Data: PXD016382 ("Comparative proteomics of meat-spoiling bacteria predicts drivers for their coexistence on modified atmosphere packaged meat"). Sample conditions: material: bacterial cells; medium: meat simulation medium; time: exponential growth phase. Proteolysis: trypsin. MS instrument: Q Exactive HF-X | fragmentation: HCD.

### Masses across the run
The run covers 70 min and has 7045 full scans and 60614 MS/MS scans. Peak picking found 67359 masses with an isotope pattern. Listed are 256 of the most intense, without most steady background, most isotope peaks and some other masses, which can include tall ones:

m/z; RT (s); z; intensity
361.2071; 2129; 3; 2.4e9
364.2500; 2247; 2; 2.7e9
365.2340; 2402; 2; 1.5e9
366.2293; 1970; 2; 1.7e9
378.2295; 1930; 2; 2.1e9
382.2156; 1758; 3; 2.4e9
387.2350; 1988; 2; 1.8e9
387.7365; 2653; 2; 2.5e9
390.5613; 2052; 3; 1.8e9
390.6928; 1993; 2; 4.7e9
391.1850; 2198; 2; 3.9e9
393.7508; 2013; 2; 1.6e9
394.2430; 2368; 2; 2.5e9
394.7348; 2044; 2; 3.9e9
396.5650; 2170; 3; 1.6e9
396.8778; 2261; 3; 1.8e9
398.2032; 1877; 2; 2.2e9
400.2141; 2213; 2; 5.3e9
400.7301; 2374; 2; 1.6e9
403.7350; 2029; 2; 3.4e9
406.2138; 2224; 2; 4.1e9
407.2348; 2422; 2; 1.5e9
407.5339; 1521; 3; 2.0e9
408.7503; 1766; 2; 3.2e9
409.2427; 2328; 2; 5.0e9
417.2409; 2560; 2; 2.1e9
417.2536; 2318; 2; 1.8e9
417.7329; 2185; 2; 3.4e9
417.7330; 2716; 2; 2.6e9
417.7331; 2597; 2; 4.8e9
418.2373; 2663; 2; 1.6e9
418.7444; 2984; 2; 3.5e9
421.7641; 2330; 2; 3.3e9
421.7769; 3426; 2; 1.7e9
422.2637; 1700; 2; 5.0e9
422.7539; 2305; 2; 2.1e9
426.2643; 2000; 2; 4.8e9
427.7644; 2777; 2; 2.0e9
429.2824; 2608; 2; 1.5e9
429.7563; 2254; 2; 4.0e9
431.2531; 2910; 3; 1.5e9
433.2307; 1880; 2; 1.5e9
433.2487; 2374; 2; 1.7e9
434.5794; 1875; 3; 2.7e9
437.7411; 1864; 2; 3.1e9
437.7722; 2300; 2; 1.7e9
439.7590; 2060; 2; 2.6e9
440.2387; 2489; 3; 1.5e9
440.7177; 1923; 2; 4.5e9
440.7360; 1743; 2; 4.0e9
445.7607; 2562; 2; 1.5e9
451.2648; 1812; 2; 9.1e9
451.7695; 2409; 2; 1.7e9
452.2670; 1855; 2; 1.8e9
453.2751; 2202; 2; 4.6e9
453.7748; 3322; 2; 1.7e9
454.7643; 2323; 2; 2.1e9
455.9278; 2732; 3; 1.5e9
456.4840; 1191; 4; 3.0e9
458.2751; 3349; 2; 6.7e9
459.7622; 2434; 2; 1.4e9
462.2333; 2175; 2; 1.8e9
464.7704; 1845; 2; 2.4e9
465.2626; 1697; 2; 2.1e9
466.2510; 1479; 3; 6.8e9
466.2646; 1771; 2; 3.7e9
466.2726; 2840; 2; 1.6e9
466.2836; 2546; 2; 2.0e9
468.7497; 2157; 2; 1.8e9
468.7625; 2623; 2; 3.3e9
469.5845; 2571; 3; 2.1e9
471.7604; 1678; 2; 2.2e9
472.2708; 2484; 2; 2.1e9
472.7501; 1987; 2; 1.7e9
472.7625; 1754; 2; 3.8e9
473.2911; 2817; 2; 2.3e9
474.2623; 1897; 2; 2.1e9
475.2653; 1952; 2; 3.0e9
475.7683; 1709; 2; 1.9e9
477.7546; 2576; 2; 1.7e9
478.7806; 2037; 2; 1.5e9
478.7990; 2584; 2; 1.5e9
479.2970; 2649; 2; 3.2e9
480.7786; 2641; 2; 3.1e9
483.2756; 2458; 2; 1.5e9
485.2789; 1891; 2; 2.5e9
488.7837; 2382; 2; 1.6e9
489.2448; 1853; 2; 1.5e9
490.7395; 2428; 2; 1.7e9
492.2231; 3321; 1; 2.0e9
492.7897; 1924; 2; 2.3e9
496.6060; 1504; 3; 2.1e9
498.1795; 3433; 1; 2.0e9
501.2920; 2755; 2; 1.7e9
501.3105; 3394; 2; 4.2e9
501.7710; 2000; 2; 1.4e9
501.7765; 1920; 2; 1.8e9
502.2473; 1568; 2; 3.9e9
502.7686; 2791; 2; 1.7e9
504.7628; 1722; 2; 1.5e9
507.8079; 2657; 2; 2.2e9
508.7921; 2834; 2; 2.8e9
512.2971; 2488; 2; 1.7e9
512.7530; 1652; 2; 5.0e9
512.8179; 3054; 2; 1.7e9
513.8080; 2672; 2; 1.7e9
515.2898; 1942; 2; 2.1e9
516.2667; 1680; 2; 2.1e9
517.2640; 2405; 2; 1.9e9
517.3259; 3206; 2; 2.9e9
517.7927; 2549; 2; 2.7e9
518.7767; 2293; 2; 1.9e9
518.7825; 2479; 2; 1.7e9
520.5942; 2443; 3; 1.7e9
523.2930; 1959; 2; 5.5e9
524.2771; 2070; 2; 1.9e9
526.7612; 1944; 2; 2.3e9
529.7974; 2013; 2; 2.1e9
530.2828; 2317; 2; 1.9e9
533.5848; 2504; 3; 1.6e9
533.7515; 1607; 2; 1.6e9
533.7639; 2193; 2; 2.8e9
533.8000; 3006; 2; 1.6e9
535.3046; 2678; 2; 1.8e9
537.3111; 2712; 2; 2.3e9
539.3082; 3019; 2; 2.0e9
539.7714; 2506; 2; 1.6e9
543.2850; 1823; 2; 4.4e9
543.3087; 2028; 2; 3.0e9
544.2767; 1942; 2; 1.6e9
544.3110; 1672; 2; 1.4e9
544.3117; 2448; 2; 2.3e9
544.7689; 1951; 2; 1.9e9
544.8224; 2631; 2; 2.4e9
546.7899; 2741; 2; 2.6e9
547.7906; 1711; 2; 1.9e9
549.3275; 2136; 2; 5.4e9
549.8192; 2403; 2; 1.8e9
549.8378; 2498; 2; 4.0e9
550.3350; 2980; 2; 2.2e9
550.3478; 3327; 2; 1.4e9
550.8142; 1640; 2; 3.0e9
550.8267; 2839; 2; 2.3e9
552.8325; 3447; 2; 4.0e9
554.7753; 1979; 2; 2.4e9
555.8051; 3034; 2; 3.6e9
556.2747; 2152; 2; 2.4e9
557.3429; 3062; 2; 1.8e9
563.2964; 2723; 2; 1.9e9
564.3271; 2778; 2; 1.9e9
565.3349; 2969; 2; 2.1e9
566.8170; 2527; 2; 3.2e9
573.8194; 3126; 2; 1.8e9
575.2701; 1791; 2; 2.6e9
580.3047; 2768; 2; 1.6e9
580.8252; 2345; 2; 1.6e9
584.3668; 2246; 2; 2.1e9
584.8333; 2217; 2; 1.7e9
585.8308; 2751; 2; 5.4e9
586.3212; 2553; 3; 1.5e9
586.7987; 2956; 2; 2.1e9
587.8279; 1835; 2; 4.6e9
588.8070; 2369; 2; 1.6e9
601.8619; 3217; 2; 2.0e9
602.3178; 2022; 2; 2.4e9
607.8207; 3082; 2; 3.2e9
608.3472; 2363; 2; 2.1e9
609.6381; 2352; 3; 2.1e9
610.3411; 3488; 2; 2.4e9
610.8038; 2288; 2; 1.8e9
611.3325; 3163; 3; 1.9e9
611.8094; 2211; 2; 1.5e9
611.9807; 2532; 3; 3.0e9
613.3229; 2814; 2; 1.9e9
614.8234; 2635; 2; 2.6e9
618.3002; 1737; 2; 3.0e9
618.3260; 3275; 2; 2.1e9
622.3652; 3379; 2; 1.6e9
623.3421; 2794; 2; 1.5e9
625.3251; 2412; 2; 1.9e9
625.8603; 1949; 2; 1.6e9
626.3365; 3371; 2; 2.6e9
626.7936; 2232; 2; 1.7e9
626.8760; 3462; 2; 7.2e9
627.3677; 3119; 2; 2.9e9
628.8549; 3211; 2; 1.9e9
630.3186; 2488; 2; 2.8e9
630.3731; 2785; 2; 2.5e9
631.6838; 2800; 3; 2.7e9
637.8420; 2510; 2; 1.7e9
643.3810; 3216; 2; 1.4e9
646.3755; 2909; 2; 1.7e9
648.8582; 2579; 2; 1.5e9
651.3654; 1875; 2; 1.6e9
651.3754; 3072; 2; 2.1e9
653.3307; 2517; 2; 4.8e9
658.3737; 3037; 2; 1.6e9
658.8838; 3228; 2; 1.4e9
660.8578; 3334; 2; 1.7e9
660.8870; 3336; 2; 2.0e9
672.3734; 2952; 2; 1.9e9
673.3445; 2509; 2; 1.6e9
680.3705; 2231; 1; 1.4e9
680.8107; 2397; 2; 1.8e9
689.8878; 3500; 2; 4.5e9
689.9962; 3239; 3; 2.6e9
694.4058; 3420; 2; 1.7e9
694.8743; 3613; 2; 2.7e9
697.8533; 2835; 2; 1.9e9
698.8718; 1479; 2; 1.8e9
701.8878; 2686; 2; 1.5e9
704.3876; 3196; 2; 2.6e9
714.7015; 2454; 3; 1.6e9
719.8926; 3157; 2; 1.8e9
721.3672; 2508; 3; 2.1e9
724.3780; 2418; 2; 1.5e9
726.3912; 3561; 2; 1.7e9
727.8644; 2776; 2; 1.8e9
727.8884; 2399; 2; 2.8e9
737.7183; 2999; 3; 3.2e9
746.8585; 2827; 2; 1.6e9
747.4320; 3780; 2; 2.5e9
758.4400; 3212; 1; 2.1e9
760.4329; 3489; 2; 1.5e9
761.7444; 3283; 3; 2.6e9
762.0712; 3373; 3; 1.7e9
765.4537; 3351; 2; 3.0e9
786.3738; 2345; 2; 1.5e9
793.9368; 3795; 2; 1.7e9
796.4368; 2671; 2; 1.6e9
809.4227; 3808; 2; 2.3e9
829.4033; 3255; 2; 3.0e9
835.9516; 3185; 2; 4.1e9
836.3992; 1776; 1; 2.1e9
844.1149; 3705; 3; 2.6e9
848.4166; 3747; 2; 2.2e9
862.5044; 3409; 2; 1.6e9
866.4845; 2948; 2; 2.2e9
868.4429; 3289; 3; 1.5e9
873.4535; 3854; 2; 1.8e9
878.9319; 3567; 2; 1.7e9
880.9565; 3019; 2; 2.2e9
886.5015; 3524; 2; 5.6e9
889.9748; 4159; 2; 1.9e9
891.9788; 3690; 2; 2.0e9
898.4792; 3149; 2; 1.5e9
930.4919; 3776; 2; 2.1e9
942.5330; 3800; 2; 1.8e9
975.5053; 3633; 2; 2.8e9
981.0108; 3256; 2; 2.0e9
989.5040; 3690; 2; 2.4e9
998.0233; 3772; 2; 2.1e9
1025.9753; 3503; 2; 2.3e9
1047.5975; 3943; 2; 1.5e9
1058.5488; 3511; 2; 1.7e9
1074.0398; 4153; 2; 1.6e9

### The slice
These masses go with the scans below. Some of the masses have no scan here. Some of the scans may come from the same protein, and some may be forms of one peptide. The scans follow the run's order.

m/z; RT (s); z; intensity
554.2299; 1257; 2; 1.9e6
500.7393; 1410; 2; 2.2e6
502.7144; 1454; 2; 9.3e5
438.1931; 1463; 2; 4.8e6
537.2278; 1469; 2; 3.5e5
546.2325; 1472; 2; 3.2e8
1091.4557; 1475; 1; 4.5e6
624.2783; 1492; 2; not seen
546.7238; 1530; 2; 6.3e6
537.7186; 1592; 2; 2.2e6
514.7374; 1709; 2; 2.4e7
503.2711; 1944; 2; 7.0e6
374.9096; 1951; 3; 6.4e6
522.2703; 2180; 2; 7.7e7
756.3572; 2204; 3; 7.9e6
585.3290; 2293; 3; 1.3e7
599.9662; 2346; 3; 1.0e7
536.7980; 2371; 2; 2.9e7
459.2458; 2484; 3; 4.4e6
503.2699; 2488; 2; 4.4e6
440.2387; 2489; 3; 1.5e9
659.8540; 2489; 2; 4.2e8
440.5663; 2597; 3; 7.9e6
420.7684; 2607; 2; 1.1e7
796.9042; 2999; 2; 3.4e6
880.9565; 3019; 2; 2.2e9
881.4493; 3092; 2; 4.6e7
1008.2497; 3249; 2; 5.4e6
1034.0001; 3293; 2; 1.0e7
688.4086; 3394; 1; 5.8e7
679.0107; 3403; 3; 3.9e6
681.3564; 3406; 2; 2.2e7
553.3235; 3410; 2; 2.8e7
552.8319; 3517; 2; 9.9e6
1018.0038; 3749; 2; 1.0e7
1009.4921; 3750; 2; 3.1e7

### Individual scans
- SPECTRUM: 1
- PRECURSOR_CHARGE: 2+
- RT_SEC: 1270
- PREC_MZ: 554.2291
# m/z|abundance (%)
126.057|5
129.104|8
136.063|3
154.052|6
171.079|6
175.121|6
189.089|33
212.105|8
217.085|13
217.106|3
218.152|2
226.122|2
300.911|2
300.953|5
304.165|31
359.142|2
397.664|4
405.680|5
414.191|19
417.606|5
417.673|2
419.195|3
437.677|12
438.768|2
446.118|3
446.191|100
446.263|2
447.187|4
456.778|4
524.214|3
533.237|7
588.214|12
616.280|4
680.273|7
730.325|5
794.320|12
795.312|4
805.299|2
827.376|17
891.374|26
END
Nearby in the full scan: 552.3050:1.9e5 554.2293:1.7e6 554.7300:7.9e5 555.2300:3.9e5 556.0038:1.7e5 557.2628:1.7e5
Best hit: SEPNM[Oxidation]NDER [confident]
Source protein: Phosphoketolase family protein (C122C_1576, A0A9Q3SWF7)
Explained peaks:
175.121: y1 +R
304.165: y2 +E
419.195: y3 +D
533.237: y4 +N
680.273: y5 +M[Oxidation]
794.320: y6 +N
397.664: y6(2+)
891.374: y7 +P
446.191: y7(2+)
217.085: b2 +SE
616.280: y5-CH4SO
730.325: y6-CH4SO
827.376: y7-CH4SO
414.191: y7-CH4SO(2+)
437.677: y7-NH3(2+)
189.089: a2
212.105: internal PN
359.142: internal PNM[Oxidation]
588.214: internal PNM[Oxidation]ND

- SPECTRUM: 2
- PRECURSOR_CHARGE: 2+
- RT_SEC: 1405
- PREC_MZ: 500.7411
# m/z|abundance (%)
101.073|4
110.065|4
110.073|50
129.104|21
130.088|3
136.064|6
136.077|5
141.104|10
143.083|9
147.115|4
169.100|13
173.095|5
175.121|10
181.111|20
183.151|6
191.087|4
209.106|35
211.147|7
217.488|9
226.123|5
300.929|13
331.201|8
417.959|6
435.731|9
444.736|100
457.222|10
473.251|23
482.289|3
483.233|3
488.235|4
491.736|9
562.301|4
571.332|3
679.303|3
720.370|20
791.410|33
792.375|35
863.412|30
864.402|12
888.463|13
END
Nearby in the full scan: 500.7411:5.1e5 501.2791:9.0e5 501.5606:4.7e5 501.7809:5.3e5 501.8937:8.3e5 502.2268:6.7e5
Best hit: HASEQSWR [fairly confident]
Source protein: Phosphoketolase family protein (C122C_1576, A0A9Q3SWF7)
Explained peaks:
175.121: y1 +R
792.375: y6
863.412: y7 +A
209.106: b2 +HA
181.111: a2
491.736: precursor-H2O(2+)
110.073: immonium H

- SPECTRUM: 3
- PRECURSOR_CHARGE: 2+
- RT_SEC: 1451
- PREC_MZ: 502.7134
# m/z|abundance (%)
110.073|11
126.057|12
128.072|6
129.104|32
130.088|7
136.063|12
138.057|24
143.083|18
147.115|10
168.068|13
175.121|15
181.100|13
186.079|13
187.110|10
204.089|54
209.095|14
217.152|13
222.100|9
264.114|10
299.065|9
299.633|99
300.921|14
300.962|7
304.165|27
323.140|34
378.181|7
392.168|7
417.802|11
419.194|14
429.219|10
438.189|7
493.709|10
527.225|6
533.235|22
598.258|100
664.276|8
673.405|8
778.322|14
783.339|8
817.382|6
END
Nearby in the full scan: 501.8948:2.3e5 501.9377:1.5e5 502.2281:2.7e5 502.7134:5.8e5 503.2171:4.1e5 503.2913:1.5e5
Compared with scan 1, this peptide measures about 103.03 Da lighter. Shared peaks include scan 1's y1, y2, y3 and y4.
Best hit: EPNMNDER [confident]
Source protein: Phosphoketolase family protein (C122C_1576, A0A9Q3SWF7)
Explained peaks:
175.121: y1 +R
304.165: y2 +E
419.194: y3 +D
533.235: y4 +N
664.276: y5 +M
778.322: y6 +N
438.189: y7(2+) +P
209.095: b2-H2O
323.140: b3-H2O
493.709: precursor-H2O(2+)

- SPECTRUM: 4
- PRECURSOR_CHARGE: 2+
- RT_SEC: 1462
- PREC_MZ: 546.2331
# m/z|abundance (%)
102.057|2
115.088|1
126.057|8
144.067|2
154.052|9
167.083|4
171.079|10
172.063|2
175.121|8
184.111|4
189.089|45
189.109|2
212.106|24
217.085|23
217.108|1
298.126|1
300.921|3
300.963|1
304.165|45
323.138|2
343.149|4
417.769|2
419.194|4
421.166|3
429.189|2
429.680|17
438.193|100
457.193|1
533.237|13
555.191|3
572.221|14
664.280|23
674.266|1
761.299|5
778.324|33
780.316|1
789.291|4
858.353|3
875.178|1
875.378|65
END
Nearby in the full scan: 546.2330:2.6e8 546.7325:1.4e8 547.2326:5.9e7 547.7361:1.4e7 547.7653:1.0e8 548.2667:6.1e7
Compared with scan 1, the neutral mass is about 15.99 Da lighter. Recurring here: scan 1's b2, y1, y2, y3 and y4. Shifted by that mass, divided by the ion's charge: scan 1's y5 to 664.280, y6 to 778.324, y7 to 875.378, y7(2+) to 438.193.
Best hit: SEPNMNDER [confident]
Source protein: Phosphoketolase family protein (C122C_1576, A0A9Q3SWF7)
Explained peaks:
175.121: y1 +R
304.165: y2 +E
419.194: y3 +D
533.237: y4 +N
664.280: y5 +M
778.324: y6 +N
875.378: y7 +P
438.193: y7(2+)
217.085: b2 +SE
761.299: y6-NH3
858.353: y7-NH3
429.189: y7-H2O(2+)
429.680: y7-NH3(2+)
189.089: a2
184.111: internal PN-CO
212.106: internal PN
343.149: internal PNM
457.193: internal PNMN
572.221: internal PNMND
102.057: immonium E

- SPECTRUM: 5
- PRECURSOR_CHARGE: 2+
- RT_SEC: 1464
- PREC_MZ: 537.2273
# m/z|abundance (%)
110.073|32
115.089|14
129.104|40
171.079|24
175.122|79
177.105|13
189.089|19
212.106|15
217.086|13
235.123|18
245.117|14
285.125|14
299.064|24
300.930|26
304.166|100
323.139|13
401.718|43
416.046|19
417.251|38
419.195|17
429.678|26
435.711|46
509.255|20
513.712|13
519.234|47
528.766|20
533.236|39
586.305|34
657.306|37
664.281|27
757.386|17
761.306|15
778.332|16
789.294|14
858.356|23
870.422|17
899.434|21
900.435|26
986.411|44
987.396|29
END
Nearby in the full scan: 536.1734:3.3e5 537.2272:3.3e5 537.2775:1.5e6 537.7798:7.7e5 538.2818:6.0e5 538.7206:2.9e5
Relative to scan 4, this peptide measures about 18.01 Da lighter. Recurring here: scan 4's y1, y2, y3, y4, y5 and y6.
Best hit: S[Dehydrated]EPNMNDER [tentative]; else SE[Dehydrated]PNMNDER [doubtful]
Same sequence; the site is what is uncertain.
Source protein: Phosphoketolase family protein (C122C_1576, A0A9Q3SWF7)
Explained peaks (best match):
175.122: y1 +R
304.166: y2 +E
419.195: y3 +D
533.236: y4 +N
664.281: y5 +M
778.332: y6 +N
761.306: y6-NH3
858.356: y7-NH3
429.678: y7-NH3(2+)
986.411: y8-H2O
987.396: y8-NH3
171.079: a2

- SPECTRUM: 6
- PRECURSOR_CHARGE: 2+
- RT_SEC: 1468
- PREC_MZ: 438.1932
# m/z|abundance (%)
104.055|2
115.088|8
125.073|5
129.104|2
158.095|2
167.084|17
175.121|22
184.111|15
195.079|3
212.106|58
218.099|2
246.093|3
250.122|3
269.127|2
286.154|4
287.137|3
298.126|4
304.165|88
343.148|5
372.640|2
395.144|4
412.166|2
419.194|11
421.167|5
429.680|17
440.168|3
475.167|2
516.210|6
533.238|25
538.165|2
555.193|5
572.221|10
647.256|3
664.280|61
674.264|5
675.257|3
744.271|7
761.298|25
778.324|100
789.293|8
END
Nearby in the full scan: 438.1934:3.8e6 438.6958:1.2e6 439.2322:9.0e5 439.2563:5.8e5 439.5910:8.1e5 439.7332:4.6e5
Against scan 3, the neutral mass is about 129.04 Da lighter. Shared peaks include that scan's y1, y2, y3, y4, y5 and y6.
Best hit: PNMNDER [confident]
Source protein: Phosphoketolase family protein (C122C_1576, A0A9Q3SWF7)
Explained peaks:
175.121: y1 +R
304.165: y2 +E
419.194: y3 +D
533.238: y4 +N
664.280: y5 +M
778.324: y6 +N
212.106: b2 +PN
343.148: b3 +M
572.221: b5 +ND
158.095: y1-NH3
286.154: y2-H2O
287.137: y2-NH3
516.210: y4-NH3
647.256: y5-NH3
761.298: y6-NH3
195.079: b2-NH3
440.168: b4-NH3
555.193: b5-NH3
184.111: a2
429.680: precursor-NH3(2+)
218.099: internal NM-CO
246.093: internal NM
475.167: internal NMND
104.055: immonium M

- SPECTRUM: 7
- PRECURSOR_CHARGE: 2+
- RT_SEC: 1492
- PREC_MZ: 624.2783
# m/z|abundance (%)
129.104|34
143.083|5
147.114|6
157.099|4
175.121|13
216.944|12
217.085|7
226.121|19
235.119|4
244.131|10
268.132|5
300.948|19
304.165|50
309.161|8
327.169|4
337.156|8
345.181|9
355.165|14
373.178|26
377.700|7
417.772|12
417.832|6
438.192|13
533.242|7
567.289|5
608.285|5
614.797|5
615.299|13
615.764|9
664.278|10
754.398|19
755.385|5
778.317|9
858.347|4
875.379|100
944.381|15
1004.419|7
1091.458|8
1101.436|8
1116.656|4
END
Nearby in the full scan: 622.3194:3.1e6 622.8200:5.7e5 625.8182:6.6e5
Against scan 4, the neutral mass is about 156.09 Da heavier. The peaks in common include that scan's y1, y2, y4, y5, y6, y7 and y7(2+). Shifted by that mass: scan 4's b2 to 373.178 (b3 here).
Best hit: [Formyl]-KSEPNMNDER [leaning]; else KS[Formyl]EPNMNDER [doubtful]
Same sequence; the site is what is uncertain.
Source protein: Phosphoketolase family protein (C122C_1576, A0A9Q3SWF7)
Explained peaks (best match):
175.121: y1 +R
304.165: y2 +E
533.242: y4 +ND
664.278: y5 +M
778.317: y6 +N
875.379: y7 +P
438.192: y7(2+)
1004.419: y8 +E
1091.458: y9 +S
157.099: b1 +[Formyl]-K
244.131: b2 +S
373.178: b3 +E
944.381: b8
858.347: y7-NH3
226.121: b2-H2O
355.165: b3-H2O
129.104: a1
345.181: a3
615.764: precursor-NH3(2+)
217.085: internal SE

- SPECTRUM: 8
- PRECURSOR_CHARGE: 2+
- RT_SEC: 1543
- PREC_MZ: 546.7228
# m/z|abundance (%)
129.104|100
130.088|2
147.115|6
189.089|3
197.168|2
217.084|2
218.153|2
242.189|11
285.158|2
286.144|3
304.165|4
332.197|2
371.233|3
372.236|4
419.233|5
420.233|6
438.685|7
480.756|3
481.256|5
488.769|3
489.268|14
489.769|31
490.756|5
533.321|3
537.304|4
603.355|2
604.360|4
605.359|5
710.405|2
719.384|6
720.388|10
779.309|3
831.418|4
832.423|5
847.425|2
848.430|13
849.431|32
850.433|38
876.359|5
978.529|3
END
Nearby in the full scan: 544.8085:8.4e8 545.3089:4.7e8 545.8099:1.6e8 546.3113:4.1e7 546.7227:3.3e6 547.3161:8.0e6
Best hit: SEPN[Deamidated]MNDER [doubtful]; else SEPNMN[Deamidated]DER [doubtful]
Same sequence; the site is what is uncertain.
Source protein: Phosphoketolase family protein (C122C_1576, A0A9Q3SWF7), if the peptide is right
Explained peaks (best match):
304.165: y2 +ER
779.309: y6
876.359: y7 +P
438.685: y7(2+)
217.084: b2 +SE
189.089: a2
286.144: a3

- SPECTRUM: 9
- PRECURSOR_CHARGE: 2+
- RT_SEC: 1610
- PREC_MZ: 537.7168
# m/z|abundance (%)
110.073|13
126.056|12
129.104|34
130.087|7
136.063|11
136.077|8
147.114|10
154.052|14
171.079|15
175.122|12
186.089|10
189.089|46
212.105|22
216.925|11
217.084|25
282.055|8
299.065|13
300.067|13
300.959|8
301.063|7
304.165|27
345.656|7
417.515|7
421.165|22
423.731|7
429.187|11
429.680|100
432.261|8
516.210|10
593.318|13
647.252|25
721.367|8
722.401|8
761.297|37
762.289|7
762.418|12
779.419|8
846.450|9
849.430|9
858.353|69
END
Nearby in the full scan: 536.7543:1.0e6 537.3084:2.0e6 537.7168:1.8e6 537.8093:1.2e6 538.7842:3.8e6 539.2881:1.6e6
Against scan 4, this peptide measures about 17.03 Da lighter. Shared peaks include that scan's b2, y1 and y2. Moved by the same mass, divided by the ion's charge: that scan's y4 to 516.210, y5 to 647.252, y6 to 761.297, y7 to 858.353, y7(2+) to 429.680.
Best hit: SEPNMN[Ammonia-loss]DER [leaning]
Source protein: Phosphoketolase family protein (C122C_1576, A0A9Q3SWF7), if the peptide is right
Explained peaks:
175.122: y1 +R
304.165: y2 +E
516.210: y4 +N[Ammonia-loss]D
647.252: y5 +M
761.297: y6 +N
858.353: y7 +P
429.680: y7(2+)
217.084: b2 +SE
421.165: y7-NH3(2+)
189.089: a2
212.105: internal PN

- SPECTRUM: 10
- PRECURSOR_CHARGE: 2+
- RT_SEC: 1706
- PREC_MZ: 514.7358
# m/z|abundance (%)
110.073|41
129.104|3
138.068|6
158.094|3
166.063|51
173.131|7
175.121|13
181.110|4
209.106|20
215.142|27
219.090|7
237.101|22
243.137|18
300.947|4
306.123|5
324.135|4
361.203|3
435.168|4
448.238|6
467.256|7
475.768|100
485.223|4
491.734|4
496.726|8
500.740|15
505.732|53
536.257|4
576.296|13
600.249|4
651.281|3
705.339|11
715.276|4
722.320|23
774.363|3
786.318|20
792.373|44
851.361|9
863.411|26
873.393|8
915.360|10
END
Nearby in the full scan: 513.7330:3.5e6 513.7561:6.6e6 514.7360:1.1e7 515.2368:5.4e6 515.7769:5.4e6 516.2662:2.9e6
Relative to scan 2, this peptide measures about 27.99 Da heavier. Shared peaks include that scan's y1, y6 and y7. Moved by the same mass: that scan's b2 to 237.101.
Best hit: [Formyl]-HASEQSWR [fairly confident]
Source protein: Phosphoketolase family protein (C122C_1576, A0A9Q3SWF7)
Explained peaks:
175.121: y1 +R
361.203: y2 +W
448.238: y3 +S
576.296: y4 +Q
705.339: y5 +E
792.373: y6 +S
863.411: y7 +A
166.063: b1 +[Formyl]-H
237.101: b2 +A
324.135: b3 +S
158.094: y1-NH3
774.363: y6-H2O
219.090: b2-H2O
306.123: b3-H2O
435.168: b4-H2O
138.068: a1
209.106: a2
505.732: precursor-H2O(2+)
110.073: immonium H

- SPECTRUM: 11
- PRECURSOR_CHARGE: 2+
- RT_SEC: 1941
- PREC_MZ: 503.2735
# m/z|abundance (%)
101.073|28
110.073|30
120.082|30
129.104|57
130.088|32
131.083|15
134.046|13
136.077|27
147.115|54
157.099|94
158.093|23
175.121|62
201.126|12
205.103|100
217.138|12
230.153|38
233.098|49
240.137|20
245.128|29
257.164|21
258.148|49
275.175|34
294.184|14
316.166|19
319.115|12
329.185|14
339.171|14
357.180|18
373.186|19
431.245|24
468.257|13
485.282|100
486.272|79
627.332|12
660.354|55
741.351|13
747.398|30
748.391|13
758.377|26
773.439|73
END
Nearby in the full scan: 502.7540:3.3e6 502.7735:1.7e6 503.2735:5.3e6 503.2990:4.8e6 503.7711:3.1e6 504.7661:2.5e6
Best hit: TMITQHFK [fairly confident]
Source protein: Phosphoketolase family protein (C122C_1576, A0A9Q3SWF7)
Explained peaks:
147.115: y1 +K
294.184: y2 +F
431.245: y3 +H
660.354: y5 +TQ
773.439: y6 +I
233.098: b2 +TM
129.104: y1-H2O
130.088: y1-NH3
205.103: a2
101.073: immonium Q
110.073: immonium H
120.082: immonium F

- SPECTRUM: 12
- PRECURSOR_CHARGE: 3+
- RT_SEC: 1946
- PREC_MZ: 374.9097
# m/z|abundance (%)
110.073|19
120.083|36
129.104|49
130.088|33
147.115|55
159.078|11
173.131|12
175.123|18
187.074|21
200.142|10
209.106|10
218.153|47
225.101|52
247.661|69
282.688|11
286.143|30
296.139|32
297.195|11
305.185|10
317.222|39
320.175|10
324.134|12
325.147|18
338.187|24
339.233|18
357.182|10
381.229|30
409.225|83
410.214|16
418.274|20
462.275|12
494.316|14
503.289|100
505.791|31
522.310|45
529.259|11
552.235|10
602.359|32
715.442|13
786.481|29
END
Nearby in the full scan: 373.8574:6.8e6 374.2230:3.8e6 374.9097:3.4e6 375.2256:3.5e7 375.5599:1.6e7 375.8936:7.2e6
Best hit: HKVNLIIASK [fairly confident]
Source protein: Phosphoketolase family protein (C122C_1576, A0A9Q3SWF7)
Explained peaks:
147.115: y1 +K
305.185: y3 +AS
418.274: y4 +I
130.088: y1-NH3
110.073: immonium H

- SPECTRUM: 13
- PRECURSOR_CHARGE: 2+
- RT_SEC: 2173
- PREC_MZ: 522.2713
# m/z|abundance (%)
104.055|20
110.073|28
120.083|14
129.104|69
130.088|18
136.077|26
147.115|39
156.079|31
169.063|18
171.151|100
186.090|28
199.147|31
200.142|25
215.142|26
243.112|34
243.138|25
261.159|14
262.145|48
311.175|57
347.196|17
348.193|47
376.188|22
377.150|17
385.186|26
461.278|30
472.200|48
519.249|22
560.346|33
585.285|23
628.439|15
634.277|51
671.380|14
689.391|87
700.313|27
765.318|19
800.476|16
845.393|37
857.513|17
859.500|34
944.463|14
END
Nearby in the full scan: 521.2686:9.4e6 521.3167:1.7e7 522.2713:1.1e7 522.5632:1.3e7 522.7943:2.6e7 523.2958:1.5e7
Best hit: VVDTMITQH [tentative]
Source protein: Phosphoketolase family protein (C122C_1576, A0A9Q3SWF7), if the peptide is right
Explained peaks:
156.079: y1 +H
385.186: y3 +TQ
845.393: y7
944.463: y8 +V
199.147: b2 +VV
171.151: a2
104.055: immonium M
110.073: immonium H

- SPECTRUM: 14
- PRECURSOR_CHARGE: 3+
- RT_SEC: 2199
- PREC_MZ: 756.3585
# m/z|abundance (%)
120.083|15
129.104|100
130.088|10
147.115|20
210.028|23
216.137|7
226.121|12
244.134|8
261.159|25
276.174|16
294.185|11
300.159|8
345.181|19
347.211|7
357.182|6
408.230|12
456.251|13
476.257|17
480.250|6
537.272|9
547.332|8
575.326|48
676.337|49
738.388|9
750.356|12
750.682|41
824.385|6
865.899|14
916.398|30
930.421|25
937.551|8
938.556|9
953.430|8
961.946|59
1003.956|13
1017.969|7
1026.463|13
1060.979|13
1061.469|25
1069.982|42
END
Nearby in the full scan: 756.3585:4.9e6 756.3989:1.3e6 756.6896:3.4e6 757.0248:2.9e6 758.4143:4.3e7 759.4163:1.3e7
Best hit: KSEPNMNDERELSAEEFNK [confident]
Source protein: Phosphoketolase family protein (C122C_1576, A0A9Q3SWF7)
Explained peaks:
147.115: y1 +K
261.159: y2 +N
408.230: y3 +F
537.272: y4 +E
824.385: y7 +SAE
676.337: y11(2+)
961.946: y16(2+)
1026.463: y17(2+) +E
1069.982: y18(2+) +S
216.137: b2 +KS
345.181: b3 +E
916.398: b8
865.899: b15(2+)
930.421: b16(2+) +E
1003.956: b17(2+) +F
1060.979: b18(2+) +N
129.104: y1-H2O
130.088: y1-NH3
244.134: y2-NH3
953.430: y16-NH3(2+)
1061.469: y18-NH3(2+)
750.356: precursor-H2O(3+)
750.682: precursor-NH3(3+)
120.083: immonium F

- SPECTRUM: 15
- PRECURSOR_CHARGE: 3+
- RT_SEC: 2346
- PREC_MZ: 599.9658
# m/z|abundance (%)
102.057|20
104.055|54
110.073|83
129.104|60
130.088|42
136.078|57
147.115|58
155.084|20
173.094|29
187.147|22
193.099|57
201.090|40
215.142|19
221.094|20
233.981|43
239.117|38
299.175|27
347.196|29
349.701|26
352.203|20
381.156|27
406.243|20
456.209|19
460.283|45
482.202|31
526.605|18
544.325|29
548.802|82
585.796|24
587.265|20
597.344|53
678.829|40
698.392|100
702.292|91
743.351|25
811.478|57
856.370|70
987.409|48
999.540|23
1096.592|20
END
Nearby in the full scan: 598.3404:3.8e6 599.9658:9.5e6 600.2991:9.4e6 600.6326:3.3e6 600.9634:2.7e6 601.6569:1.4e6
Best hit: GYTHQDPGMLTHLAEK [confident]
Source protein: Phosphoketolase family protein (C122C_1576, A0A9Q3SWF7)
Explained peaks:
147.115: y1 +K
347.196: y3 +AE
460.283: y4 +L
597.344: y5 +H
299.175: y5(2+)
698.392: y6 +T
349.701: y6(2+)
811.478: y7 +L
406.243: y7(2+)
999.540: y9 +GM
1096.592: y10 +P
548.802: y10(2+)
526.605: y14(3+)
221.094: b2 +GY
587.265: b5 +THQ
702.292: b6 +D
856.370: b8 +PG
987.409: b9 +M
129.104: y1-H2O
130.088: y1-NH3
193.099: a2
155.084: internal PG
173.094: internal AE-CO
187.147: internal LT-CO
201.090: internal AE
215.142: internal LT
239.117: internal TH
352.203: internal LTH
381.156: internal HQD
482.202: internal THQD
102.057: immonium E
104.055: immonium M
110.073: immonium H
136.078: immonium Y

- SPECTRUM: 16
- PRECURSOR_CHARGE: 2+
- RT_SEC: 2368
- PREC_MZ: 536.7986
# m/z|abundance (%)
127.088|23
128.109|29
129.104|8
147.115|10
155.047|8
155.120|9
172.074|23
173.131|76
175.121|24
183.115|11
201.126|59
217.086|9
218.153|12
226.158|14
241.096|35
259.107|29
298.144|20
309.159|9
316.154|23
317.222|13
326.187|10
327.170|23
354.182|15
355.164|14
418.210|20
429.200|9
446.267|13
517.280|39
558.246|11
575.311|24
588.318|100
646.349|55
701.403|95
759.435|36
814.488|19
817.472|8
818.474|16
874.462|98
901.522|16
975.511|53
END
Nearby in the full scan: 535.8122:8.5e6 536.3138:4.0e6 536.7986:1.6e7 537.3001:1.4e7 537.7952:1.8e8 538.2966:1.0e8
Best hit: GNSLLAVQDR [confident]
Source protein: Phosphoketolase family protein (C122C_1576, A0A9Q3SWF7)
Explained peaks:
175.121: y1 +R
418.210: y3 +QD
517.280: y4 +V
588.318: y5 +A
701.403: y6 +L
814.488: y7 +L
901.522: y8 +S
172.074: b2 +GN
259.107: b3 +S
155.047: b2-NH3
241.096: b3-H2O
354.182: b4-H2O
355.164: b4-NH3

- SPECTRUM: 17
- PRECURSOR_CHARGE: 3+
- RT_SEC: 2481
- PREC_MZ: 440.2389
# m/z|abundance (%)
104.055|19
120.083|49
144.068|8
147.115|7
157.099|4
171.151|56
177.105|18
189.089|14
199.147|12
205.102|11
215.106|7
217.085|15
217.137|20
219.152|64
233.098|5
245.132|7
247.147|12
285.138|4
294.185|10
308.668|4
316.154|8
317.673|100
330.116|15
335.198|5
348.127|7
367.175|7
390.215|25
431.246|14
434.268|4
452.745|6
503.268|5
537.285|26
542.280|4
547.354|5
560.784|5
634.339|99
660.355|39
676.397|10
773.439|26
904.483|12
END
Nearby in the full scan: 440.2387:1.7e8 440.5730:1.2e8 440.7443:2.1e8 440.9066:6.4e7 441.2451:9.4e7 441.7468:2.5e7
Relative to scan 11, the neutral mass is about 313.16 Da heavier. Shared peaks include that scan's y1, y2, y3, y5 and y6.
Best hit: VVDTMITQHFK [confident]
Source protein: Phosphoketolase family protein (C122C_1576, A0A9Q3SWF7)
Explained peaks:
147.115: y1 +K
294.185: y2 +F
431.246: y3 +H
660.355: y5 +TQ
773.439: y6 +I
904.483: y7 +M
452.745: y7(2+)
503.268: y8(2+) +T
560.784: y9(2+) +D
199.147: b2 +VV
542.280: y4-NH3
171.151: a2
316.154: internal VDT
330.116: internal DTM-H2O
348.127: internal DTM
367.175: internal TQH
104.055: immonium M
120.083: immonium F

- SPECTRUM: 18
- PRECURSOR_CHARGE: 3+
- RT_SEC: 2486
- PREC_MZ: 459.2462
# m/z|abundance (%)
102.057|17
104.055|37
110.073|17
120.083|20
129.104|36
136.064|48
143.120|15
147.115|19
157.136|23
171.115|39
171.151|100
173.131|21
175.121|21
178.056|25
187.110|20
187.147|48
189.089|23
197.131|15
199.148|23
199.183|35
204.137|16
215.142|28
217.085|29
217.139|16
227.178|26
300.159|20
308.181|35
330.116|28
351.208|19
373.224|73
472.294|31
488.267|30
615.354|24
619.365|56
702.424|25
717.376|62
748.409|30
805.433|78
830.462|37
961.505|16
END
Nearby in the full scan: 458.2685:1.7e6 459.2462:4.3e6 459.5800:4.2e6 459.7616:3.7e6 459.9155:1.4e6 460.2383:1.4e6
Best hit: VVDTMITQHFK[Carbamidomethyl] [doubtful]; else VVDTMITQH[Carbamidomethyl]FK [doubtful]
Same sequence; the site is what is uncertain.
Source protein: Phosphoketolase family protein (C122C_1576, A0A9Q3SWF7), if the peptide is right
Explained peaks (best match):
204.137: y1 +K[Carbamidomethyl]
351.208: y2 +F
488.267: y3 +H
717.376: y5 +TQ
830.462: y6 +I
961.505: y7 +M
199.148: b2 +VV
187.110: y1-NH3
171.151: a2
104.055: immonium M
110.073: immonium H
120.083: immonium F

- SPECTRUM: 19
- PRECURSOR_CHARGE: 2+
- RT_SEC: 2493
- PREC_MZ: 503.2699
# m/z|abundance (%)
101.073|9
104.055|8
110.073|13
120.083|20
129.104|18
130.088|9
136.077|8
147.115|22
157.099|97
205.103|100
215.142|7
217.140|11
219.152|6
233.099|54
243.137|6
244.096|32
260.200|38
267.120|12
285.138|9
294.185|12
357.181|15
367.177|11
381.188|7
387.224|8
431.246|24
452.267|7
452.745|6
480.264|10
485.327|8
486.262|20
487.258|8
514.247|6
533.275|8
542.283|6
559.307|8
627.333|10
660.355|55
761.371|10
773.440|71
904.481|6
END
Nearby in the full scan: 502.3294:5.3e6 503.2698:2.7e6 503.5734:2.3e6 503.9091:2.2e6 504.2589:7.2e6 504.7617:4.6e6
The same precursor as scan 11, but 9 min later. Recurring here: that scan's b2, y1, y2, y3, y5 and y6.
Best hit: TMITQHFK [confident]
Source protein: Phosphoketolase family protein (C122C_1576, A0A9Q3SWF7)
Explained peaks:
147.115: y1 +K
294.185: y2 +F
431.246: y3 +H
559.307: y4 +Q
660.355: y5 +T
773.440: y6 +I
387.224: y6(2+)
904.481: y7 +M
452.745: y7(2+)
233.099: b2 +TM
129.104: y1-H2O
130.088: y1-NH3
542.283: y4-NH3
205.103: a2
215.142: internal IT
285.138: internal HF
367.177: internal TQH
480.264: internal ITQH
514.247: internal TQHF
101.073: immonium Q
104.055: immonium M
110.073: immonium H
120.083: immonium F

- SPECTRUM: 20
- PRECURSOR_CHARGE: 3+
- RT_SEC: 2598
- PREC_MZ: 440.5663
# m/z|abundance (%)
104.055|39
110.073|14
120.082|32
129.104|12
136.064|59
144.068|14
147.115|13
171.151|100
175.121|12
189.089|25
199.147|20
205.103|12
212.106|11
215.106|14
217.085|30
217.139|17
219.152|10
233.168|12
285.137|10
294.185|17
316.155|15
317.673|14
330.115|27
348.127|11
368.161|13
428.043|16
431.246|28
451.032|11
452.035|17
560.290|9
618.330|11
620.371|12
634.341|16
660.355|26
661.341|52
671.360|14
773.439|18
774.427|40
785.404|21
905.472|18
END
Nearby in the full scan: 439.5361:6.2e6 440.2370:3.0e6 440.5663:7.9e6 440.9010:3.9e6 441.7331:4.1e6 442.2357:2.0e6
Relative to scan 17, the neutral mass is about 0.98 Da heavier. The peaks in common include that scan's b2, y1, y2 and y3. Shifted by that mass: scan 17's y5 to 661.341, y6 to 774.427, y7 to 905.472.
Best hit: VVDTMITQ[Deamidated]HFK [confident]
Source protein: Phosphoketolase family protein (C122C_1576, A0A9Q3SWF7)
Explained peaks:
147.115: y1 +K
294.185: y2 +F
431.246: y3 +H
560.290: y4 +Q[Deamidated]
661.341: y5 +T
774.427: y6 +I
905.472: y7 +M
199.147: b2 +VV
129.104: y1-H2O
171.151: a2
189.089: internal DT-CO
215.106: internal VD
217.085: internal DT
285.137: internal HF
316.155: internal VDT
330.115: internal DTM-H2O
348.127: internal DTM
368.161: internal TQ[Deamidated]H
104.055: immonium M
110.073: immonium H
120.082: immonium F

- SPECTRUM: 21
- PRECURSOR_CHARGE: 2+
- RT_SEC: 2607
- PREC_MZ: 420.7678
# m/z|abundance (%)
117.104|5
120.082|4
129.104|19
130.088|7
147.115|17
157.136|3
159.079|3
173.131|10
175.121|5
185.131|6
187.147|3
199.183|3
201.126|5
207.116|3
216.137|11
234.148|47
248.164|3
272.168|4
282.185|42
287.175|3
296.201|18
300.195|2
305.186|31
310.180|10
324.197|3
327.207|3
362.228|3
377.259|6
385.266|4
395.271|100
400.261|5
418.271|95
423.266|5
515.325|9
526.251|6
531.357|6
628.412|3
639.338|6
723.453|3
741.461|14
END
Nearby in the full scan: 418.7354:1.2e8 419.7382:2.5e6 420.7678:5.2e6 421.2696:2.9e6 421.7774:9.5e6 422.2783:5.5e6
Relative to scan 12, the neutral mass is about 282.19 Da lighter. Shared peaks include scan 12's y1, y3 and y4.
Best hit: VN[Ammonia-loss]LIIASK [leaning]
Source protein: Phosphoketolase family protein (C122C_1576, A0A9Q3SWF7), if the peptide is right
Explained peaks:
147.115: y1 +K
234.148: y2 +S
305.186: y3 +A
418.271: y4 +I
531.357: y5 +I
741.461: y7 +N[Ammonia-loss]L
310.180: b3 +VN[Ammonia-loss]L
423.266: b4 +I
129.104: y1-H2O
130.088: y1-NH3
216.137: y2-H2O
287.175: y3-H2O
400.261: y4-H2O
201.126: y4-NH3(2+)
723.453: y7-H2O
362.228: y7-H2O(2+)
282.185: a3
395.271: a4
157.136: internal IA-CO
159.079: internal AS
185.131: internal IA
324.197: internal N[Ammonia-loss]LI

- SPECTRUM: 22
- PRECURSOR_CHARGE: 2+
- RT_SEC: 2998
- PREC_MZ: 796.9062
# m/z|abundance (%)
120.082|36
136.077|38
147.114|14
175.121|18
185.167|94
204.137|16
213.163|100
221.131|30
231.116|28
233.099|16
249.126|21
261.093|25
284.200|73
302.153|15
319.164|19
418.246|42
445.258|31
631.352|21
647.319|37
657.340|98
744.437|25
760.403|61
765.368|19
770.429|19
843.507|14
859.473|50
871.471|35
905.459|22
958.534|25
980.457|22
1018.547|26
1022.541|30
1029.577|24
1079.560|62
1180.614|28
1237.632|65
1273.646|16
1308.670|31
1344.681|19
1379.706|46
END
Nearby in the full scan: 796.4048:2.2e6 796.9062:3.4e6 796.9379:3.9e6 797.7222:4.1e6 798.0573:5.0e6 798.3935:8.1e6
Best hit: FTADEADVLANEGLK [confident]
Source protein: Phosphoketolase family protein (C122C_1576, A0A9Q3SWF7)
Explained peaks:
147.114: y1 +K
631.352: y6
744.437: y7 +L
843.507: y8 +V
958.534: y9 +D
1029.577: y10 +A
1273.646: y12 +DE
1344.681: y13 +A
249.126: b2 +FT
231.116: b2-H2O
302.153: b3-H2O
221.131: a2
284.200: internal VLA
120.082: immonium F

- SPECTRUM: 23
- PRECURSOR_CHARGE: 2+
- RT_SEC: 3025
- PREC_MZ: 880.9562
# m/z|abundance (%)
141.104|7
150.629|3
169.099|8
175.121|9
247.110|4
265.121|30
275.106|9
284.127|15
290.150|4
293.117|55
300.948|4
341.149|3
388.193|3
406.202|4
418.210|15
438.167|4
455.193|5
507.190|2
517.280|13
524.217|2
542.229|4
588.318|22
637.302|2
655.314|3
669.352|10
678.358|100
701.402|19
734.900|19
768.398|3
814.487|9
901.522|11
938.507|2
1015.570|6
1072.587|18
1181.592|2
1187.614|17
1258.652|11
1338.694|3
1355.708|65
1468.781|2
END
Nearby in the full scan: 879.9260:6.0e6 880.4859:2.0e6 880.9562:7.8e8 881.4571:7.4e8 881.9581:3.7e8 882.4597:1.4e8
Relative to scan 16, the neutral mass is about 688.32 Da heavier. Recurring here: that scan's y1, y3, y4, y5, y6, y7 and y8.
Best hit: EYLPADGNSLLAVQDR [confident]
Source protein: Phosphoketolase family protein (C122C_1576, A0A9Q3SWF7)
Explained peaks:
175.121: y1 +R
290.150: y2 +D
418.210: y3 +Q
517.280: y4 +V
588.318: y5 +A
701.402: y6 +L
814.487: y7 +L
901.522: y8 +S
1015.570: y9 +N
1072.587: y10 +G
1187.614: y11 +D
1258.652: y12 +A
1355.708: y13 +P
678.358: y13(2+)
1468.781: y14 +L
734.900: y14(2+)
293.117: b2 +EY
406.202: b3 +L
669.352: y13-H2O(2+)
275.106: b2-H2O
388.193: b3-H2O
265.121: a2
141.104: internal PA-CO
169.099: internal PA
284.127: internal PAD
341.149: internal PADG
455.193: internal PADGN
542.229: internal PADGNS

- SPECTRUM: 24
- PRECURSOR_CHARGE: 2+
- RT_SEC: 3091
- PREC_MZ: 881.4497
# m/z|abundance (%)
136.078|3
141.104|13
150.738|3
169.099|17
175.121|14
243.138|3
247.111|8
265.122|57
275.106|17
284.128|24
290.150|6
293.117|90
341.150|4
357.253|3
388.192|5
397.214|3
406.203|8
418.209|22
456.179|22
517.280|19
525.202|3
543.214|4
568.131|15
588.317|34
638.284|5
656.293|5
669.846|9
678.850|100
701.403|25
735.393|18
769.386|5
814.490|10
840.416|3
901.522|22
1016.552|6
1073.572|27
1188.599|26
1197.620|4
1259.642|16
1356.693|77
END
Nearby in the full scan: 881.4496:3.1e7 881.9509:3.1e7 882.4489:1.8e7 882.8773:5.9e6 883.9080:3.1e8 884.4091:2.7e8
Relative to scan 23, this peptide measures about 0.99 Da heavier. Recurring here: that scan's y1, y2, y3, y4, y5, y6, y7 and y8. Moved by the same mass: scan 23's y9 to 1016.552, y10 to 1073.572, y11 to 1188.599, y12 to 1259.642, y13 to 1356.693.
Best hit: EYLPADGN[Deamidated]SLLAVQDR [confident]
Source protein: Phosphoketolase family protein (C122C_1576, A0A9Q3SWF7)
Explained peaks:
175.121: y1 +R
290.150: y2 +D
418.209: y3 +Q
517.280: y4 +V
588.317: y5 +A
701.403: y6 +L
814.490: y7 +L
901.522: y8 +S
1016.552: y9 +N[Deamidated]
1073.572: y10 +G
1188.599: y11 +D
1259.642: y12 +A
1356.693: y13 +P
678.850: y13(2+)
735.393: y14(2+) +L
293.117: b2 +EY
406.203: b3 +L
669.846: y13-H2O(2+)
275.106: b2-H2O
388.192: b3-H2O
265.122: a2
141.104: internal PA-CO
169.099: internal PA
284.128: internal PAD
341.150: internal PADG
397.214: internal LPAD
456.179: internal PADGN[Deamidated]
543.214: internal PADGN[Deamidated]S
136.078: immonium Y

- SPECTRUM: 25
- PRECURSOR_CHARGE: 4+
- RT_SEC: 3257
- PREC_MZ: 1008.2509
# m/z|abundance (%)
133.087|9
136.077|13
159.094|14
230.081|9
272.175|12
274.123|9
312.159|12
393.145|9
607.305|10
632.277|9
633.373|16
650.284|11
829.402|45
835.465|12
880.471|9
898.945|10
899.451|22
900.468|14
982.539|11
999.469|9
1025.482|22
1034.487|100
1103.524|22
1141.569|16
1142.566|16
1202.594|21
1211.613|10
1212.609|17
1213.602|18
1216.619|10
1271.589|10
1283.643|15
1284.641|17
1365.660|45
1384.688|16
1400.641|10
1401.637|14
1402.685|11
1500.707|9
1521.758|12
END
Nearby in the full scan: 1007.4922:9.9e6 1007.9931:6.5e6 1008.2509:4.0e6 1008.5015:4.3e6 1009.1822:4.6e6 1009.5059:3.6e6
Best hit: NDYPSLNLIATSTAFQQDHN[Deamidated]GYTHQDPGMLTHLAEK isolated at M+1 [doubtful]; else NDYPSLNLIATSTAFQQDHNGYTHQDPGMLTHLAEK isolated at M+2 [doubtful]
Either deamidation, or the instrument picked a heavier isotope.
Source protein: Phosphoketolase family protein (C122C_1576, A0A9Q3SWF7), if the peptide is right
Explained peaks (best match):
1211.613: y11
899.451: y16(2+)
1025.482: y18(2+) +HN[Deamidated]
230.081: b2 +ND
393.145: b3 +Y
1202.594: b11
1400.641: b25-H2O(2+)
136.077: immonium Y
1212.609: y11+i
1213.602: y11+2i

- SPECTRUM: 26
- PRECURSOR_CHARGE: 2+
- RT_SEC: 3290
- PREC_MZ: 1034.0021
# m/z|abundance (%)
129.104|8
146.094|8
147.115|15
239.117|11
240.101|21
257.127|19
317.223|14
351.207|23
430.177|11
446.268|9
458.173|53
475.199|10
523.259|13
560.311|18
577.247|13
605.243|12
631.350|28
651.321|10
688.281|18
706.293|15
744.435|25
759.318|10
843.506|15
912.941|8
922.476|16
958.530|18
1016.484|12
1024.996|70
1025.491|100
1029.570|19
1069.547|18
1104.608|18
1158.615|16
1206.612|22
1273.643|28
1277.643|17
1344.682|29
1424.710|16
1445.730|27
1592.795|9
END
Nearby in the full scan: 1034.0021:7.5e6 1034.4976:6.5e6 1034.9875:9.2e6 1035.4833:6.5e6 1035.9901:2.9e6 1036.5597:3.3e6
Relative to scan 22, the neutral mass is about 474.19 Da heavier. The peaks in common include scan 22's y1, y6, y7, y8, y9, y10, y12 and y13.
Best hit: QQW[Dioxidation]FTADEADVLANEGLK [fairly confident]
Source protein: Phosphoketolase family protein (C122C_1576, A0A9Q3SWF7)
Explained peaks:
147.115: y1 +K
317.223: y3 +GL
446.268: y4 +E
560.311: y5 +N
631.350: y6 +A
744.435: y7 +L
843.506: y8 +V
958.530: y9 +D
1029.570: y10 +A
1158.615: y11 +E
1273.643: y12 +D
1344.682: y13 +A
1445.730: y14 +T
1592.795: y15 +F
257.127: b2 +QQ
475.199: b3 +W[Dioxidation]
129.104: y1-H2O
239.117: b2-H2O
240.101: b2-NH3
458.173: b3-NH3
605.243: b4-NH3
706.293: b5-NH3
1024.996: precursor-H2O(2+)
1025.491: precursor-NH3(2+)

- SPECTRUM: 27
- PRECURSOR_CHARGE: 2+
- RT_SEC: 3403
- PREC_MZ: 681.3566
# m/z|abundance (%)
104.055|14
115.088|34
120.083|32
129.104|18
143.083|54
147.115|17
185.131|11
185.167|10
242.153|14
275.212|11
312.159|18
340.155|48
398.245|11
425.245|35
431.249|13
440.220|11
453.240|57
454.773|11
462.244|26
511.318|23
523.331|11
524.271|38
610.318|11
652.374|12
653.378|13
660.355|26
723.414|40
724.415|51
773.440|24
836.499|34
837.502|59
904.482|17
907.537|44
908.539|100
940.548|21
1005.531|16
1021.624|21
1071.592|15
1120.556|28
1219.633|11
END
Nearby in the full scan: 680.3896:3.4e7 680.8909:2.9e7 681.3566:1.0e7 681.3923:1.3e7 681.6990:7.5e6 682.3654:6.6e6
Against scan 17, this peptide measures about 43.00 Da heavier. The peaks in common include scan 17's y1, y3, y5, y6 and y7. Moved by the same mass: that scan's b2 to 242.153.
Best hit: [Carbamyl]-VVDTMITQHFK [fairly confident]
Source protein: Phosphoketolase family protein (C122C_1576, A0A9Q3SWF7)
Explained peaks:
147.115: y1 +K
431.249: y3 +HF
660.355: y5 +TQ
773.440: y6 +I
904.482: y7 +M
1005.531: y8 +T
1120.556: y9 +D
1219.633: y10 +V
610.318: y10(2+)
143.083: b1 +[Carbamyl]-V
242.153: b2 +V
129.104: y1-H2O
440.220: b4-H2O
115.088: a1
104.055: immonium M
120.083: immonium F

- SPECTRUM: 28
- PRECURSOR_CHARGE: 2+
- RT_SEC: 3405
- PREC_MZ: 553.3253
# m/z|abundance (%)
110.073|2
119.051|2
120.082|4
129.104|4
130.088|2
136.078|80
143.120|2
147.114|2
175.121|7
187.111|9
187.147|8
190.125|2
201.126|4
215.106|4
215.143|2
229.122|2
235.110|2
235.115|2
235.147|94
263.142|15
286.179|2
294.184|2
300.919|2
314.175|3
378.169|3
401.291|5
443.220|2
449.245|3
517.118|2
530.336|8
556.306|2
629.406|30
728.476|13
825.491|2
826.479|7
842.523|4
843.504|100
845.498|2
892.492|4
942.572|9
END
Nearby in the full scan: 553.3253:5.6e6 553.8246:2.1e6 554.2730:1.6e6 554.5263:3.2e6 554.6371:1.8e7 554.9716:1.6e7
Best hit: YVN[Deamidated]VVELLR [confident]
Source protein: Phosphoketolase family protein (C122C_1576, A0A9Q3SWF7)
Explained peaks:
175.121: y1 +R
401.291: y3 +LL
530.336: y4 +E
629.406: y5 +V
728.476: y6 +V
843.504: y7 +N[Deamidated]
942.572: y8 +V
263.142: b2 +YV
378.169: b3 +N[Deamidated]
825.491: y7-H2O
826.479: y7-NH3
235.147: a2
187.111: internal VN[Deamidated]-CO
201.126: internal VE-CO
215.106: internal VN[Deamidated]
229.122: internal VE
314.175: internal VN[Deamidated]V
443.220: internal N[Deamidated]VVE
136.078: immonium Y

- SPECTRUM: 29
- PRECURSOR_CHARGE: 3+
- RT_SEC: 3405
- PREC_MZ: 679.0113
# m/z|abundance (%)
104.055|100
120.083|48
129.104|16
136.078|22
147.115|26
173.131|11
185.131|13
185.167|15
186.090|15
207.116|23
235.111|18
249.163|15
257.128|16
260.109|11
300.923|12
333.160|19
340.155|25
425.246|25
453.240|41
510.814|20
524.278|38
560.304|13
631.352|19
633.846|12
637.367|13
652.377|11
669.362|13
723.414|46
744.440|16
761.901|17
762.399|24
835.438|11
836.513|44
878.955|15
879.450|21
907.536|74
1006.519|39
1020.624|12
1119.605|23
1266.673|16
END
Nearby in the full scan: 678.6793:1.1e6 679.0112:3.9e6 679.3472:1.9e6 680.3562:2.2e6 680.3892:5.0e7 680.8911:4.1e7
Relative to scan 26, the neutral mass is about 31.98 Da lighter. Recurring here: that scan's b2, y1, y5, y6 and y7.
Best hit: QQWFTADEADVLANEGLK [fairly confident]
Source protein: Phosphoketolase family protein (C122C_1576, A0A9Q3SWF7)
Explained peaks:
147.115: y1 +K
560.304: y5
631.352: y6 +A
744.440: y7 +L
257.128: b2 +QQ
129.104: y1-H2O
120.083: immonium F

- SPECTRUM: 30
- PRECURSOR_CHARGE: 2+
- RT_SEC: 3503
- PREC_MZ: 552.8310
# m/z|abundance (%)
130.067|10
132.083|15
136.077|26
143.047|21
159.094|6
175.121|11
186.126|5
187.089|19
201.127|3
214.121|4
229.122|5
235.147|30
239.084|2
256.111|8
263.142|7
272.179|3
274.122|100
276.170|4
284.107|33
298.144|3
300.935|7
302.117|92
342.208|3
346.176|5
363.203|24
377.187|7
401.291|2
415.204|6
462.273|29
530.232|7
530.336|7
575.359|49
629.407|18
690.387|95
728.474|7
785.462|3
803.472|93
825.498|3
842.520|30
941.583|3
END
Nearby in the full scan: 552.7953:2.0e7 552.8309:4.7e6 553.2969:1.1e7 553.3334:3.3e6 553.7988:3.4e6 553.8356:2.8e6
Compared with scan 28, the neutral mass is about 0.99 Da lighter. The peaks in common include scan 28's b2, y1, y3, y4, y5 and y6. Moved by the same mass: scan 28's b3 to 377.187, y7 to 842.520, y8 to 941.583.
Best hit: YVNVVELLR [confident]
Source protein: Phosphoketolase family protein (C122C_1576, A0A9Q3SWF7)
Explained peaks:
175.121: y1 +R
401.291: y3 +LL
530.336: y4 +E
629.407: y5 +V
728.474: y6 +V
842.520: y7 +N
941.583: y8 +V
263.142: b2 +YV
377.187: b3 +N
825.498: y7-NH3
235.147: a2
136.077: immonium Y
Likely also present: DWLDLVSTR (2+), giving y2 276.170, b2 302.117, y3 363.203, b3 415.204, y4 462.273, b4 530.232, y5 575.359, y6 690.387, y7 803.472

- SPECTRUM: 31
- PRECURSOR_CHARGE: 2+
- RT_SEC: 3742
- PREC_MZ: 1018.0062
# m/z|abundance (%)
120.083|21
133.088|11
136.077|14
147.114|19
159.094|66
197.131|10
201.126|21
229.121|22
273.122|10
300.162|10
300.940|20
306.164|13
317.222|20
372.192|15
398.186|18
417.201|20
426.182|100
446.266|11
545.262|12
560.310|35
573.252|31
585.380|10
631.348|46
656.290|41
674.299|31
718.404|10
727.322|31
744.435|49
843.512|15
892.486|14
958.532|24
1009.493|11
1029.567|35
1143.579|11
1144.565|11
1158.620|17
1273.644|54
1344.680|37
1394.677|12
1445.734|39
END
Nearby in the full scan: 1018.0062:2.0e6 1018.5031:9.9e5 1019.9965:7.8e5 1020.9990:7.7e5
The same neutral mass as scan 29, at another charge, but 6 min later. Recurring here: scan 29's y1, y5, y6 and y7.
Best hit: QQWFTADEADVLANEGLK [confident]
Source protein: Phosphoketolase family protein (C122C_1576, A0A9Q3SWF7)
Explained peaks:
147.114: y1 +K
317.222: y3 +GL
446.266: y4 +E
560.310: y5 +N
631.348: y6 +A
744.435: y7 +L
958.532: y9 +DV
1029.567: y10 +A
1158.620: y11 +E
1273.644: y12 +D
1344.680: y13 +A
1445.734: y14 +T
426.182: b3-NH3
573.252: b4-NH3
674.299: b5-NH3
1009.493: precursor-NH3(2+)
120.083: immonium F
159.094: immonium W

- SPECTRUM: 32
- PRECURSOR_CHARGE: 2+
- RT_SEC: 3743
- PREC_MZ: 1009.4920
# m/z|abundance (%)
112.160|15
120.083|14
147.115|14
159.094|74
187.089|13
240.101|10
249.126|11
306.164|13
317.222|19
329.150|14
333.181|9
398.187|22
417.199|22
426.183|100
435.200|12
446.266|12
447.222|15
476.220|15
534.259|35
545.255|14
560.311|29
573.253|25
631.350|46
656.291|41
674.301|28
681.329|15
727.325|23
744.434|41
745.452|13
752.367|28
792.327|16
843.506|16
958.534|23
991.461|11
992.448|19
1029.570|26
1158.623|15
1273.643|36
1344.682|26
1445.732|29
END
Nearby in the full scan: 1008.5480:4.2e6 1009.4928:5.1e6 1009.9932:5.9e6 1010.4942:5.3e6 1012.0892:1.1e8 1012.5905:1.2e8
Compared with scan 31, this peptide measures about 17.03 Da lighter. The peaks in common include that scan's y6, y7, y9, y10, y11, y12, y13 and y14.
Best hit: [Gln->pyro-Glu]-QQWFTADEADVLANEGLK [confident]
Source protein: Phosphoketolase family protein (C122C_1576, A0A9Q3SWF7)
Explained peaks:
147.115: y1 +K
317.222: y3 +GL
446.266: y4 +E
560.311: y5 +N
631.350: y6 +A
744.434: y7 +L
843.506: y8 +V
958.534: y9 +D
1029.570: y10 +A
1158.623: y11 +E
1273.643: y12 +D
1344.682: y13 +A
1445.732: y14 +T
240.101: b2 +[Gln->pyro-Glu]-QQ
426.183: b3 +W
573.253: b4 +F
674.301: b5 +T
656.291: b5-H2O
727.325: b6-H2O
398.187: a3
545.255: a4
249.126: internal FT
120.083: immonium F
159.094: immonium W

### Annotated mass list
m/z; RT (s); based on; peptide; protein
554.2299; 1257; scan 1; SEPNM[Oxidation]NDER; Phosphoketolase family protein (A0A9Q3SWF7)
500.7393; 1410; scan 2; HASEQSWR; Phosphoketolase family protein (A0A9Q3SWF7)
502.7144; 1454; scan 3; EPNMNDER; Phosphoketolase family protein (A0A9Q3SWF7)
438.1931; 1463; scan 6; PNMNDER; Phosphoketolase family protein (A0A9Q3SWF7)
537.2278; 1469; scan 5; S[Dehydrated]EPNMNDER (site uncertain); Phosphoketolase family protein (A0A9Q3SWF7)
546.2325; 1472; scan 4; SEPNMNDER; Phosphoketolase family protein (A0A9Q3SWF7)
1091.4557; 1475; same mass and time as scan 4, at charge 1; SEPNMNDER; Phosphoketolase family protein (A0A9Q3SWF7)
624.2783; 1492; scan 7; [Formyl]-KSEPNMNDER (site uncertain); Phosphoketolase family protein (A0A9Q3SWF7)
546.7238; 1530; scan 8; SEPN[Deamidated]MNDER (only a guess); Phosphoketolase family protein (A0A9Q3SWF7), if the peptide is right
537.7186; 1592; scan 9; SEPNMN[Ammonia-loss]DER (uncertain); Phosphoketolase family protein (A0A9Q3SWF7), if the peptide is right
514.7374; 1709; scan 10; [Formyl]-HASEQSWR; Phosphoketolase family protein (A0A9Q3SWF7)
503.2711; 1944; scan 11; TMITQHFK; Phosphoketolase family protein (A0A9Q3SWF7)
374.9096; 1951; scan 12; HKVNLIIASK; Phosphoketolase family protein (A0A9Q3SWF7)
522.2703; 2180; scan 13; VVDTMITQH (uncertain); Phosphoketolase family protein (A0A9Q3SWF7), if the peptide is right
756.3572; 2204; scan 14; KSEPNMNDERELSAEEFNK; Phosphoketolase family protein (A0A9Q3SWF7)
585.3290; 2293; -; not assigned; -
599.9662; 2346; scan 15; GYTHQDPGMLTHLAEK; Phosphoketolase family protein (A0A9Q3SWF7)
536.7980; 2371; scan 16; GNSLLAVQDR; Phosphoketolase family protein (A0A9Q3SWF7)
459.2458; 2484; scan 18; VVDTMITQHFK[Carbamidomethyl] (only a guess); Phosphoketolase family protein (A0A9Q3SWF7), if the peptide is right
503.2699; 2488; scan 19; TMITQHFK; Phosphoketolase family protein (A0A9Q3SWF7)
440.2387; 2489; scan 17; VVDTMITQHFK; Phosphoketolase family protein (A0A9Q3SWF7)
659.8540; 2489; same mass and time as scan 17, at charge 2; VVDTMITQHFK; Phosphoketolase family protein (A0A9Q3SWF7)
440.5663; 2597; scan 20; VVDTMITQ[Deamidated]HFK; Phosphoketolase family protein (A0A9Q3SWF7)
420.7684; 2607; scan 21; VN[Ammonia-loss]LIIASK (uncertain); Phosphoketolase family protein (A0A9Q3SWF7), if the peptide is right
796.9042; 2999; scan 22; FTADEADVLANEGLK; Phosphoketolase family protein (A0A9Q3SWF7)
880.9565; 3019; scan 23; EYLPADGNSLLAVQDR; Phosphoketolase family protein (A0A9Q3SWF7)
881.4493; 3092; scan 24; EYLPADGN[Deamidated]SLLAVQDR; Phosphoketolase family protein (A0A9Q3SWF7)
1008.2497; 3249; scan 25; NDYPSLNLIATSTAFQQDHN[Deamidated]GYTHQDPGMLTHLAEK isolated at M+1 (only a guess); Phosphoketolase family protein (A0A9Q3SWF7), if the peptide is right
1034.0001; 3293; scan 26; QQW[Dioxidation]FTADEADVLANEGLK; Phosphoketolase family protein (A0A9Q3SWF7)
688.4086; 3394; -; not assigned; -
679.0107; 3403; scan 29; QQWFTADEADVLANEGLK; Phosphoketolase family protein (A0A9Q3SWF7)
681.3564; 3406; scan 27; [Carbamyl]-VVDTMITQHFK; Phosphoketolase family protein (A0A9Q3SWF7)
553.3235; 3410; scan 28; YVN[Deamidated]VVELLR; Phosphoketolase family protein (A0A9Q3SWF7)
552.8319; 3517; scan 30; YVNVVELLR; Phosphoketolase family protein (A0A9Q3SWF7)
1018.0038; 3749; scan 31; QQWFTADEADVLANEGLK; Phosphoketolase family protein (A0A9Q3SWF7)
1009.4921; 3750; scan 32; [Gln->pyro-Glu]-QQWFTADEADVLANEGLK; Phosphoketolase family protein (A0A9Q3SWF7)

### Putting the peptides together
- Scans 1, 2, 3, 4, 5, 6, 7, 10, 11, 12, 14, 15, 16, 17, 19, 20, 22, 23, 24, 26, 27, 28, 29, 30, 31 and 32: 15 peptides of Phosphoketolase family protein (C122C_1576, A0A9Q3SWF7). These scans cover residues 510-520, 524-531, 552-567, 574-589, 595-604, 608-625, 671-679 and 683-701 of its 817 residues. Scans 8, 9, 13, 18, 21 and 25 may belong here too.